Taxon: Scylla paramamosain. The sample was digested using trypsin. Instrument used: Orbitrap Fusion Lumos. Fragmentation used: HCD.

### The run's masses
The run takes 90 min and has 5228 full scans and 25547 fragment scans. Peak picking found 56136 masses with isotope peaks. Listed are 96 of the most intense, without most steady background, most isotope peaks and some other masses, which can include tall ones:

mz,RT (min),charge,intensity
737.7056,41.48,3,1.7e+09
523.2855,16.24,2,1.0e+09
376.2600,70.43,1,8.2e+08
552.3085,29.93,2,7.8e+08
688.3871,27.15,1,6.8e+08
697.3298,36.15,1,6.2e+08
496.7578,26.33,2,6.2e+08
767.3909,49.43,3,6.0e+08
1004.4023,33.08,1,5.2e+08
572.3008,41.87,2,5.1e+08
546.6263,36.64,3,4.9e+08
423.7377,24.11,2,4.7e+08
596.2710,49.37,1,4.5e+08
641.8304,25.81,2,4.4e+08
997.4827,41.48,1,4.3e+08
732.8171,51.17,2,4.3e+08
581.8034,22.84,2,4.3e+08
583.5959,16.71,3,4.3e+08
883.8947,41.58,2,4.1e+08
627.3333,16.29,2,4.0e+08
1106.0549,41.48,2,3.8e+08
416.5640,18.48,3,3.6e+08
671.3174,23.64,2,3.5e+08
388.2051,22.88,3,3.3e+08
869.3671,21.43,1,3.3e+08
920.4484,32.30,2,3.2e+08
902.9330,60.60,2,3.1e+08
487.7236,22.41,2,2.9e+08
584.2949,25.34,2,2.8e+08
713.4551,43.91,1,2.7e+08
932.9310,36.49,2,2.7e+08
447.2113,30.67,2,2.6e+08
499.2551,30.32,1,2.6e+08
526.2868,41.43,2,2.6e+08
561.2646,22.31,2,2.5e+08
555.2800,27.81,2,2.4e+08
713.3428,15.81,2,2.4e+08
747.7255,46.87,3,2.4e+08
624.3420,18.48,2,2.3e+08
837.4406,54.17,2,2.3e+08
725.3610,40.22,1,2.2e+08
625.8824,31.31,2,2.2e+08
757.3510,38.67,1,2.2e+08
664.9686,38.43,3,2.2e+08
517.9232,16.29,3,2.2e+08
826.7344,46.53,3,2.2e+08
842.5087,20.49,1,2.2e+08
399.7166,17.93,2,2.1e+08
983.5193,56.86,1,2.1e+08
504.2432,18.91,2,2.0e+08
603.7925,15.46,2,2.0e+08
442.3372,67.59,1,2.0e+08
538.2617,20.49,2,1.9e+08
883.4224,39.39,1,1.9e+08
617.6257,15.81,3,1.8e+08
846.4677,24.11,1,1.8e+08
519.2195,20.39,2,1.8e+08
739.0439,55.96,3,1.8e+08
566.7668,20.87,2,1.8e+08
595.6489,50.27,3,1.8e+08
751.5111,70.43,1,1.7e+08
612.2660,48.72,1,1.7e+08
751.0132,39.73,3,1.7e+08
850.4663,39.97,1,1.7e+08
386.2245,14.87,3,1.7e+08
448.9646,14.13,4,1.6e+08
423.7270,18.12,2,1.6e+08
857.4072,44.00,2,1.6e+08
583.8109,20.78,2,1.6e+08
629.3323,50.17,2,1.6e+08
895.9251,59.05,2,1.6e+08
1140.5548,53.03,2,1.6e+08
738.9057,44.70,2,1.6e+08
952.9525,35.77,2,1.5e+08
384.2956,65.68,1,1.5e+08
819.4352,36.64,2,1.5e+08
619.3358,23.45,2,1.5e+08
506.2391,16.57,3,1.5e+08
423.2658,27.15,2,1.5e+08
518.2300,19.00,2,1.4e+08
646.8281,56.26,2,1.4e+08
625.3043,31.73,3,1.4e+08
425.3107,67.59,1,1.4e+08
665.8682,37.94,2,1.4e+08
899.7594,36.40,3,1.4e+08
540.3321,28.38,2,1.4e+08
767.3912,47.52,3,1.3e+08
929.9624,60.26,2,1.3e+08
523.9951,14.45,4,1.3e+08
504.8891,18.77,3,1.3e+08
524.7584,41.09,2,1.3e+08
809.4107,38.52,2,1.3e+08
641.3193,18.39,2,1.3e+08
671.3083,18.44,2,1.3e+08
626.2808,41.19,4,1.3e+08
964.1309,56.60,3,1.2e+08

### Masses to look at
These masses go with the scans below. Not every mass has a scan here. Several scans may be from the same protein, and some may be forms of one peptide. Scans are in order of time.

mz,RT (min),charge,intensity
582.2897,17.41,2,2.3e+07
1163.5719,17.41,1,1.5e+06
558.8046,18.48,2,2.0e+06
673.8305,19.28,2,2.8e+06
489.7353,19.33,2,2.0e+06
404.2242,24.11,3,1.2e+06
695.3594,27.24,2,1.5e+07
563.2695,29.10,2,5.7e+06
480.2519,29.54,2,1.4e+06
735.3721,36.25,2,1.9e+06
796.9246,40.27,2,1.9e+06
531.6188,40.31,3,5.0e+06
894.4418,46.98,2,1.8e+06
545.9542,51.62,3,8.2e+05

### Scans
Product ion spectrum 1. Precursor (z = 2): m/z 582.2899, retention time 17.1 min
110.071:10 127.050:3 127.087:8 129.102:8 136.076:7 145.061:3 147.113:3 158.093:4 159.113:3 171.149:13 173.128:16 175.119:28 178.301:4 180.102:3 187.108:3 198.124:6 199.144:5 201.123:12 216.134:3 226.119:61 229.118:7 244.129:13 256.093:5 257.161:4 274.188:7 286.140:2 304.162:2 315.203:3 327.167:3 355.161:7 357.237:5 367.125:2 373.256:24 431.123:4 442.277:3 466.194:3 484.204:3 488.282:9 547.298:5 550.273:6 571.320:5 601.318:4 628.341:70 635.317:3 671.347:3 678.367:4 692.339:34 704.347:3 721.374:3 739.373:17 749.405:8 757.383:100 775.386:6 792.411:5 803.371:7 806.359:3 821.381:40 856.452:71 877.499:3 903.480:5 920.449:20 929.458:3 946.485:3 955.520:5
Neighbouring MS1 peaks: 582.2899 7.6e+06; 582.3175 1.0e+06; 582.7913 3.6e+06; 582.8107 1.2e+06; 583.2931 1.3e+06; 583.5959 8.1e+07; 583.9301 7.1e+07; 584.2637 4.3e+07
Peptide call: GSVVEGM(+15.99)DVVR, probability 0.99
From: Peptidyl-prolyl cis-trans isomerase (J7K1F3)
Explained peaks: 175.119 -> y1; 274.188 -> y2; 373.256 -> y3; 488.282 -> y4; 635.317 -> y5; 692.339 -> y6; 821.381 -> y7; 920.449 -> y8; 145.061 -> b2; 244.129 -> b3; 158.093 -> y1-NH3; 257.161 -> y2-NH3; 571.320 -> y5-CH4SO; 628.341 -> y6-CH4SO; 757.383 -> y7-CH4SO; 803.371 -> y7-H2O; 856.452 -> y8-CH4SO; 955.520 -> y9-CH4SO; 127.050 -> b2-H2O; 226.119 -> b3-H2O; 216.134 -> a3; 286.140 -> int VEG

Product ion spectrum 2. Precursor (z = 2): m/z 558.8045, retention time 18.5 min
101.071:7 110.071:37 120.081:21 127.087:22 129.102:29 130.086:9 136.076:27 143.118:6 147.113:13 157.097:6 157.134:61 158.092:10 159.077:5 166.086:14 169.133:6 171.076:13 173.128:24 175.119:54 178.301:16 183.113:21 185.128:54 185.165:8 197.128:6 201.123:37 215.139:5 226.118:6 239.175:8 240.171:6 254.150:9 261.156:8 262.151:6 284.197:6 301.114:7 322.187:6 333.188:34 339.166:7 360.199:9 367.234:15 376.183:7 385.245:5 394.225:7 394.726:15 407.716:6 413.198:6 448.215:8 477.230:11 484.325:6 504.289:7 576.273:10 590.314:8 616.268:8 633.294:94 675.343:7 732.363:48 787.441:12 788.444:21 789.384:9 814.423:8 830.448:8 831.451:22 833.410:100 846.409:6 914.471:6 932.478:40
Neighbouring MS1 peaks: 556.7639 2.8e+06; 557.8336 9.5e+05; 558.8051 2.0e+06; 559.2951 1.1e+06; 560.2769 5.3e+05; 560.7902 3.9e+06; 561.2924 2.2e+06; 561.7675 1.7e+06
Peptide call: ALVTVGQDASR, probability 0.99
From: Ribosome-binding protein 1 (O3P69_020830, A0AAW0TNV5)
Explained peaks: 175.119 -> y1; 262.151 -> y2; 333.188 -> y3; 448.215 -> y4; 576.273 -> y5; 633.294 -> y6; 732.363 -> y7; 833.410 -> y8; 932.478 -> y9; 185.128 -> b2; 284.197 -> b3; 385.245 -> b4; 158.092 -> y1-NH3; 616.268 -> y6-NH3; 914.471 -> y9-H2O; 367.234 -> b4-H2O; 157.134 -> a2; 129.102 -> int VG-CO; 157.097 -> int VG; 159.077 -> int AS; 173.128 -> int VT-CO; 183.113 -> int VT-H2O; 201.123 -> int VT; 301.114 -> int GQD; 101.071 -> imm(Q)

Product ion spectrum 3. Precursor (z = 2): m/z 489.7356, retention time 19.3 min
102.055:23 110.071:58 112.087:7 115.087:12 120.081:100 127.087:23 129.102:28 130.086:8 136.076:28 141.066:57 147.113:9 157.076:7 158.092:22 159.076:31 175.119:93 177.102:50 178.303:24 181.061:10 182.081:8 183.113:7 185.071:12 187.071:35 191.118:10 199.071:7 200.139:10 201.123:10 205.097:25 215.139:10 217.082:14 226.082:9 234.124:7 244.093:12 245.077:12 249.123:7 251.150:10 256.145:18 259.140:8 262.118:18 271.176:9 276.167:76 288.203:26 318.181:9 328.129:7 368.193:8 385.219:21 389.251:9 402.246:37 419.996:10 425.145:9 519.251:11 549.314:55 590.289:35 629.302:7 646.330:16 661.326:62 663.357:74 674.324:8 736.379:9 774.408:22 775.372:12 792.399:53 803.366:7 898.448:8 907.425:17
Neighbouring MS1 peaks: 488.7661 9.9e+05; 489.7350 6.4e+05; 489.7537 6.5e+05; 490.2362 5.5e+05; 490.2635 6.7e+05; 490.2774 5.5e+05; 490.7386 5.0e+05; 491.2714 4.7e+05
Peptide call: ADENFNLR, probability 0.99
From: Peptidyl-prolyl cis-trans isomerase (J7K1F3)
Explained peaks: 175.119 -> y1; 288.203 -> y2; 402.246 -> y3; 549.314 -> y4; 663.357 -> y5; 792.399 -> y6; 907.425 -> y7; 187.071 -> b2; 158.092 -> y1-NH3; 271.176 -> y2-NH3; 385.219 -> y3-NH3; 646.330 -> y5-NH3; 775.372 -> y6-NH3; 159.076 -> a2; 217.082 -> int DE-CO; 226.082 -> int EN-H2O; 234.124 -> int NF-CO; 244.093 -> int EN; 245.077 -> int DE; 262.118 -> int NF; 102.055 -> imm(E); 112.087 -> imm(R-NH3); 120.081 -> imm(F)

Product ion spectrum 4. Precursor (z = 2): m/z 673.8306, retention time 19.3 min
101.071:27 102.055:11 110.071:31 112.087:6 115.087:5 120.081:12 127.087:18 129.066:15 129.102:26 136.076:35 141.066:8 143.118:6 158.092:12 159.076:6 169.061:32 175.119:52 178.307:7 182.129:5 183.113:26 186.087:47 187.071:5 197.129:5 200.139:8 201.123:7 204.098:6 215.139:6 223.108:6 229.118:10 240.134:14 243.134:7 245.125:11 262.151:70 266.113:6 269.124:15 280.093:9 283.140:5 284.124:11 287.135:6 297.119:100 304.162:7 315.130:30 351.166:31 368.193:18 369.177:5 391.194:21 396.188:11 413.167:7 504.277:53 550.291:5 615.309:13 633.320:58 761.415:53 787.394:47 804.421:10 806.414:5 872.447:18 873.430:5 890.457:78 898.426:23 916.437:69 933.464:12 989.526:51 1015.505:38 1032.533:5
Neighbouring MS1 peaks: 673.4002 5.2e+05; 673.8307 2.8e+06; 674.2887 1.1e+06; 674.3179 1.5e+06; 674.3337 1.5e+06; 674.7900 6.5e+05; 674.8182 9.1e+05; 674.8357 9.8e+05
Peptide call: EGQVEK(+43.01)ELESR, probability 0.75; another sequence or form, probability 0.25
From: Lipoxygenase (O3P69_003878, A0AAW0UHE3), if the peptide is right
Explained peaks: 175.119 -> y1; 262.151 -> y2; 391.194 -> y3; 504.277 -> y4; 633.320 -> y5; 804.421 -> y6; 933.464 -> y7; 1032.533 -> y8; 187.071 -> b2; 315.130 -> b3; 158.092 -> y1-NH3; 245.125 -> y2-NH3; 615.309 -> y5-H2O; 787.394 -> y6-NH3; 916.437 -> y7-NH3; 1015.505 -> y8-NH3; 169.061 -> b2-H2O; 297.119 -> b3-H2O; 396.188 -> b4-H2O; 102.055 -> a1; 159.076 -> a2; 287.135 -> a3; 186.087 -> int GQ; 201.123 -> int VE-CO; 215.139 -> int EL-CO; 229.118 -> int VE; 243.134 -> int EL; 101.071 -> imm(Q); 112.087 -> imm(R-NH3)

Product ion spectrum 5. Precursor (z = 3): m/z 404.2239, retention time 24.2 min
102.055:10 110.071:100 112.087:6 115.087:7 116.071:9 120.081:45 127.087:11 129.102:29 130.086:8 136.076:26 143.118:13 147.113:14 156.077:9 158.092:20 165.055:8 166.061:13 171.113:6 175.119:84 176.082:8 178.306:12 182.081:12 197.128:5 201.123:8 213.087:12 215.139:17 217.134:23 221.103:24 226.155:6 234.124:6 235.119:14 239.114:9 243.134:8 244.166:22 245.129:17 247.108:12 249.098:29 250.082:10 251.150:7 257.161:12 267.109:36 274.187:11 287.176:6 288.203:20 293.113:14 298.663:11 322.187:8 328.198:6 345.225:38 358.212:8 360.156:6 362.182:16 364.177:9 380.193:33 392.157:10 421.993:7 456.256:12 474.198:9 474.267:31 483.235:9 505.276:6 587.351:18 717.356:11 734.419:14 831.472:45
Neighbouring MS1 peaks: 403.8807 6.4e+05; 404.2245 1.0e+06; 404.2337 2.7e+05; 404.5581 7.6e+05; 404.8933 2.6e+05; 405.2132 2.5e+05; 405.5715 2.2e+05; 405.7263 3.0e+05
Peptide call: IEHPFLEAVR, probability 0.99
From: Globin domain-containing protein (O3P69_001265, A0AAW0UQW1)
Explained peaks: 175.119 -> y1; 274.187 -> y2; 345.225 -> y3; 474.267 -> y4; 587.351 -> y5; 734.419 -> y6; 831.472 -> y7; 243.134 -> b2; 380.193 -> b3; 158.092 -> y1-NH3; 257.161 -> y2-NH3; 328.198 -> y3-NH3; 456.256 -> y4-H2O; 362.182 -> b3-H2O; 215.139 -> a2; 143.118 -> int AV-CO; 171.113 -> int AV; 217.134 -> int PF-CO; 235.119 -> int HP; 239.114 -> int EH-CO; 245.129 -> int PF; 249.098 -> int EH-H2O; 267.109 -> int EH; 358.212 -> int PFL; 102.055 -> imm(E); 110.071 -> imm(H); 112.087 -> imm(R-NH3); 120.081 -> imm(F)

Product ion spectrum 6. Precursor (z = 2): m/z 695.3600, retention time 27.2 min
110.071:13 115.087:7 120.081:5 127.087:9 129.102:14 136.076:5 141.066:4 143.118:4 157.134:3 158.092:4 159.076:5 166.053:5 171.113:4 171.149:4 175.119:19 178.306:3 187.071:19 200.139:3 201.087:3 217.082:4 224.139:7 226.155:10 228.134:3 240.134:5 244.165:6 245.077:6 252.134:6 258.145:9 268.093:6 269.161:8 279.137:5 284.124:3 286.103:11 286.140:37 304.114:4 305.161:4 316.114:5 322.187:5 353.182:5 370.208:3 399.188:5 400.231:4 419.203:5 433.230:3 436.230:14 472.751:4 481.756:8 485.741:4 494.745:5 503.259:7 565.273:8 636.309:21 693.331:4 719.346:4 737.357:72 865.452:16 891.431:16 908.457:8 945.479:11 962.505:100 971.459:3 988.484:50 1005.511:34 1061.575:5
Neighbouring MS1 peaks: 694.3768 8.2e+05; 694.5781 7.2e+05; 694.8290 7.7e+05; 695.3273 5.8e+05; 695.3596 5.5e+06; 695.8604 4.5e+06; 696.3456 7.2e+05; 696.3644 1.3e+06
Peptide call: ADVVPK(+43.01)TAENFR, probability 0.80; another sequence or form, probability 0.20
From: Peptidyl-prolyl cis-trans isomerase (J7K1F3), if the peptide is right
Explained peaks: 175.119 -> y1; 322.187 -> y2; 436.230 -> y3; 565.273 -> y4; 636.309 -> y5; 737.357 -> y6; 908.457 -> y7; 1005.511 -> y8; 503.259 -> y8²⁺; 187.071 -> b2; 286.140 -> b3; 158.092 -> y1-NH3; 305.161 -> y2-NH3; 419.203 -> y3-NH3; 719.346 -> y6-H2O; 891.431 -> y7-NH3; 988.484 -> y8-NH3; 494.745 -> y8-NH3²⁺; 159.076 -> a2; 258.145 -> a3; 201.087 -> int AE; 269.161 -> int PK(+43.01); 370.208 -> int PK(+43.01)T; 120.081 -> imm(F)

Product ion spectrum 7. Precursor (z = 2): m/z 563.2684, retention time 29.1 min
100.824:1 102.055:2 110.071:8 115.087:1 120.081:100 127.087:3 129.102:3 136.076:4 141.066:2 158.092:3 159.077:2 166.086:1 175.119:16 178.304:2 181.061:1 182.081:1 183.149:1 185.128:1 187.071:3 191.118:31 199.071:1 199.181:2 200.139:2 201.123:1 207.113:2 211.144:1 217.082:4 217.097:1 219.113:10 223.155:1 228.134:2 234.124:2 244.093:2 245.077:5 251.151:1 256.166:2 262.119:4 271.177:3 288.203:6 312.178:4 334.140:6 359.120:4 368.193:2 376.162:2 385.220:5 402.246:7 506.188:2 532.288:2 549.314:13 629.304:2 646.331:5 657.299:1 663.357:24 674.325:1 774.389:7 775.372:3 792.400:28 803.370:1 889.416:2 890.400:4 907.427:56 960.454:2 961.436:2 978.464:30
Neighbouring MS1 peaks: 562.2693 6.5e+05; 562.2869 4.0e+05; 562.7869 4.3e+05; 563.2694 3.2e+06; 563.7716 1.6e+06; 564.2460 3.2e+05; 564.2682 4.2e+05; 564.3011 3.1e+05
Relative to scan 3, the neutral mass is about 147.07 Da heavier. The peaks in common include scan 3's y1, y2, y3, y4, y5, y6 and y7. Shifted by that mass: that scan's b2 to 334.140 (b3 here).
Peptide call: FADENFNLR, probability 0.99
From: Peptidyl-prolyl cis-trans isomerase (J7K1F3)
Explained peaks: 175.119 -> y1; 288.203 -> y2; 402.246 -> y3; 549.314 -> y4; 663.357 -> y5; 792.400 -> y6; 907.427 -> y7; 978.464 -> y8; 219.113 -> b2; 334.140 -> b3; 158.092 -> y1-NH3; 271.177 -> y2-NH3; 385.220 -> y3-NH3; 532.288 -> y4-NH3; 646.331 -> y5-NH3; 774.389 -> y6-H2O; 775.372 -> y6-NH3; 889.416 -> y7-H2O; 890.400 -> y7-NH3; 960.454 -> y8-H2O; 961.436 -> y8-NH3; 191.118 -> a2; 159.077 -> int AD-CO; 187.071 -> int AD; 200.139 -> int NL-CO; 217.082 -> int DE-CO; 228.134 -> int NL; 234.124 -> int NF-CO; 244.093 -> int EN; 245.077 -> int DE; 262.119 -> int NF; 359.120 -> int DEN; 376.162 -> int NFN; 506.188 -> int DENF; 102.055 -> imm(E); 120.081 -> imm(F)

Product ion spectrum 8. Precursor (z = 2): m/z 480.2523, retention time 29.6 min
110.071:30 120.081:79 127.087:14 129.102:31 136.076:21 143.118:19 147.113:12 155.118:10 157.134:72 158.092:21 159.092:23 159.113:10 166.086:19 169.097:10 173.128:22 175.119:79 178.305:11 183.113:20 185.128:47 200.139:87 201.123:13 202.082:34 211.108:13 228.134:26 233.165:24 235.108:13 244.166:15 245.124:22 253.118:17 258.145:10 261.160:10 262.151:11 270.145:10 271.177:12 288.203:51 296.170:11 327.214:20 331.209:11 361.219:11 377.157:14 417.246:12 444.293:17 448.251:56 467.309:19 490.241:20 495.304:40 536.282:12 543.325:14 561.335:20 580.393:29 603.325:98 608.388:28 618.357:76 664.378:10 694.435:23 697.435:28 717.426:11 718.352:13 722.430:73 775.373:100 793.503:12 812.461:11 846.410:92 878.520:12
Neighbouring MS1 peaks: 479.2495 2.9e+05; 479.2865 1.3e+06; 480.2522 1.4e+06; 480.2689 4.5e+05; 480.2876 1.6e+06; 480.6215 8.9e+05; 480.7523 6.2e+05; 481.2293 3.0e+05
Peptide call: LAGDWELR, probability 0.99
From: Lipoxygenase (O3P69_003878, A0AAW0UHE3)
Explained peaks: 175.119 -> y1; 288.203 -> y2; 417.246 -> y3; 603.325 -> y4; 718.352 -> y5; 775.373 -> y6; 846.410 -> y7; 185.128 -> b2; 158.092 -> y1-NH3; 271.177 -> y2-NH3; 157.134 -> a2; 159.092 -> imm(W)

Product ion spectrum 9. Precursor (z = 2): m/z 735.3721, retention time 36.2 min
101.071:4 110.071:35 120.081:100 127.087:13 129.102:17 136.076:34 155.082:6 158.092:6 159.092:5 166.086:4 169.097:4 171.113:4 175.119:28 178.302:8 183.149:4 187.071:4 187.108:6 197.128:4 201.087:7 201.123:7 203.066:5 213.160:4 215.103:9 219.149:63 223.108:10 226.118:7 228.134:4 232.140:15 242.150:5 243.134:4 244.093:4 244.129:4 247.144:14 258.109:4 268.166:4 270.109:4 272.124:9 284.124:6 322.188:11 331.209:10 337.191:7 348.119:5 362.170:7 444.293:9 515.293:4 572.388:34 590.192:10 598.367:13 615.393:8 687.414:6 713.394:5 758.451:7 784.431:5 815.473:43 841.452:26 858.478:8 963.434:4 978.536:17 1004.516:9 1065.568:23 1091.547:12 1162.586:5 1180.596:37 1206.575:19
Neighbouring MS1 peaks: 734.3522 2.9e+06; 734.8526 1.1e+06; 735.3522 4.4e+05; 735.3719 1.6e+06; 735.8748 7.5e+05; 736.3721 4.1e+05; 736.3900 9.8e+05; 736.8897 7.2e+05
Peptide call: unidentified

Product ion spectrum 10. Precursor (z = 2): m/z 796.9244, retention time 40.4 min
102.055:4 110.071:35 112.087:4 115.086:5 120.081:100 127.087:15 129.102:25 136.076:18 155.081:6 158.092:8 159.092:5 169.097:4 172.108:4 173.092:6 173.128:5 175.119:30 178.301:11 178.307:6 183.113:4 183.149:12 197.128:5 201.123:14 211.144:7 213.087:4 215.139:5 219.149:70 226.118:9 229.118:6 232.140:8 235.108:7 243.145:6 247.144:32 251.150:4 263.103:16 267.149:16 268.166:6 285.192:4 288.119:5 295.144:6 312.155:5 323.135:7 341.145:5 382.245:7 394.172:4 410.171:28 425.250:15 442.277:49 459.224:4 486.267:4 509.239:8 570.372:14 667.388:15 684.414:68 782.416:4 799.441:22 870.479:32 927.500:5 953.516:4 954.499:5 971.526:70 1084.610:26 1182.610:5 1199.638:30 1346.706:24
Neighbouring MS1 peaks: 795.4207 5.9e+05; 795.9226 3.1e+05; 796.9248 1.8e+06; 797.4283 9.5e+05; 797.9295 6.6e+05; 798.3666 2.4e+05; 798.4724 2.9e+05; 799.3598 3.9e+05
Peptide call: VFFDITADNKPLGR, probability 0.99
From: Peptidyl-prolyl cis-trans isomerase (J7K1F3)
Explained peaks: 175.119 -> y1; 232.140 -> y2; 442.277 -> y4; 570.372 -> y5; 684.414 -> y6; 799.441 -> y7; 870.479 -> y8; 971.526 -> y9; 486.267 -> y9²⁺; 1084.610 -> y10; 1199.638 -> y11; 1346.706 -> y12; 247.144 -> b2; 509.239 -> b4; 158.092 -> y1-NH3; 425.250 -> y4-NH3; 667.388 -> y6-NH3; 782.416 -> y7-NH3; 953.516 -> y9-H2O; 954.499 -> y9-NH3; 1182.610 -> y11-NH3; 219.149 -> a2; 155.081 -> int TA-H2O; 173.092 -> int TA; 183.149 -> int PL-CO; 197.128 -> int IT-H2O; 201.123 -> int DI-CO; 211.144 -> int PL; 215.139 -> int IT; 229.118 -> int DI; 235.108 -> int FD-CO; 243.145 -> int NK; 263.103 -> int FD; 267.149 -> int FF-CO; 268.166 -> int PLG; 288.119 -> int TAD; 295.144 -> int FF; 410.171 -> int FFD; 112.087 -> imm(R-NH3); 120.081 -> imm(F)

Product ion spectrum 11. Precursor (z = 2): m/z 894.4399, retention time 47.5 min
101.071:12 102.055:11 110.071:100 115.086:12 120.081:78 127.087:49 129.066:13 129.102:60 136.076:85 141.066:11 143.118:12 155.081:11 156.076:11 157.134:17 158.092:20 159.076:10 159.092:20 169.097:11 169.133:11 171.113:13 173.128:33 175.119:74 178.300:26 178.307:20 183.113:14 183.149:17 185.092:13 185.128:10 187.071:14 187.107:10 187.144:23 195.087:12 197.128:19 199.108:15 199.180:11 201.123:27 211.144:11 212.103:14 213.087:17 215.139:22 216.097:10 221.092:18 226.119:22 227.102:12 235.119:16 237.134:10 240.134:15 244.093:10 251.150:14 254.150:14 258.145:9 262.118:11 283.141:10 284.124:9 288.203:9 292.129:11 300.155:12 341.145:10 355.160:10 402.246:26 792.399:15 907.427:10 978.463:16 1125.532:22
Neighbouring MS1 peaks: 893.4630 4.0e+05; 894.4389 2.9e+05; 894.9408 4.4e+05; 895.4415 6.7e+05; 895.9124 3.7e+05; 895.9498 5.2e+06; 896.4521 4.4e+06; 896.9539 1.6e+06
Relative to scan 7, the neutral mass is about 662.34 Da heavier. Shared peaks include that scan's y1, y2, y3, y6, y7 and y8.
Peptide call: SIYGAK(+43.01)FADENFNLR, probability 0.85; another sequence or form, probability 0.15
From: Peptidyl-prolyl cis-trans isomerase (J7K1F3)
Explained peaks: 175.119 -> y1; 288.203 -> y2; 402.246 -> y3; 792.399 -> y6; 907.427 -> y7; 978.463 -> y8; 201.123 -> b2; 158.092 -> y1-NH3; 183.113 -> b2-H2O; 173.128 -> a2; 292.129 -> int YGA; 102.055 -> imm(E); 120.081 -> imm(F); 136.076 -> imm(Y)

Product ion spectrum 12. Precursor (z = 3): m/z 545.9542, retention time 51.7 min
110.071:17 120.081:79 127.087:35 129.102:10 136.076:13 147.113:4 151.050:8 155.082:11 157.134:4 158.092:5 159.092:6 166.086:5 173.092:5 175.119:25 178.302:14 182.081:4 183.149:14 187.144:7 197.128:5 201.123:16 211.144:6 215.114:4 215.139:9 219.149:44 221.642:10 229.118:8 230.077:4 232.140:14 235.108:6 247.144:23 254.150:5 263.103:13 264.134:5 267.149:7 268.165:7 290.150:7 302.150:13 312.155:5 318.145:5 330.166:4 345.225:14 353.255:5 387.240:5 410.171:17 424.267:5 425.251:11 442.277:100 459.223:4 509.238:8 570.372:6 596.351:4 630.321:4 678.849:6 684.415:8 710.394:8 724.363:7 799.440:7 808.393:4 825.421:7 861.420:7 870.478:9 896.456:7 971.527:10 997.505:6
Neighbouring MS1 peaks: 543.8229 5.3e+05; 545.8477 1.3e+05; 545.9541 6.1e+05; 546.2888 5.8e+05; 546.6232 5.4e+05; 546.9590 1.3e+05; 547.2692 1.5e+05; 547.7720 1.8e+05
Peptide call: none found

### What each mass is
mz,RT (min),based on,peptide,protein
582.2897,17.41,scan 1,GSVVEGM(+15.99)DVVR,Peptidyl-prolyl cis-trans isomerase (J7K1F3)
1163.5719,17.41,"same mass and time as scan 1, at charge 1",GSVVEGM(+15.99)DVVR,Peptidyl-prolyl cis-trans isomerase (J7K1F3)
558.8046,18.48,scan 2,ALVTVGQDASR,Ribosome-binding protein 1 (A0AAW0TNV5)
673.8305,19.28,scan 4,EGQVEK(+43.01)ELESR (uncertain),"Lipoxygenase (A0AAW0UHE3), if the peptide is right"
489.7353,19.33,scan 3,ADENFNLR,Peptidyl-prolyl cis-trans isomerase (J7K1F3)
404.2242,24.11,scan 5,IEHPFLEAVR,Globin domain-containing protein (A0AAW0UQW1)
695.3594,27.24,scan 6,ADVVPK(+43.01)TAENFR (uncertain),"Peptidyl-prolyl cis-trans isomerase (J7K1F3), if the peptide is right"
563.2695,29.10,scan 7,FADENFNLR,Peptidyl-prolyl cis-trans isomerase (J7K1F3)
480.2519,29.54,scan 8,LAGDWELR,Lipoxygenase (A0AAW0UHE3)
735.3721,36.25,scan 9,unknown,-
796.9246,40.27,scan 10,VFFDITADNKPLGR,Peptidyl-prolyl cis-trans isomerase (J7K1F3)
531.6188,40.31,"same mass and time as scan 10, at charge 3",VFFDITADNKPLGR,Peptidyl-prolyl cis-trans isomerase (J7K1F3)
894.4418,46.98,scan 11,SIYGAK(+43.01)FADENFNLR,Peptidyl-prolyl cis-trans isomerase (J7K1F3)
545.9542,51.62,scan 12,unknown,-

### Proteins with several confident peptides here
- Scans 1, 3, 7, 10 and 11: 5 peptides of Peptidyl-prolyl cis-trans isomerase (J7K1F3). These scans cover residues 6-19, 77-91 and 130-140 of its 164 residues. Scan 6 may belong here too.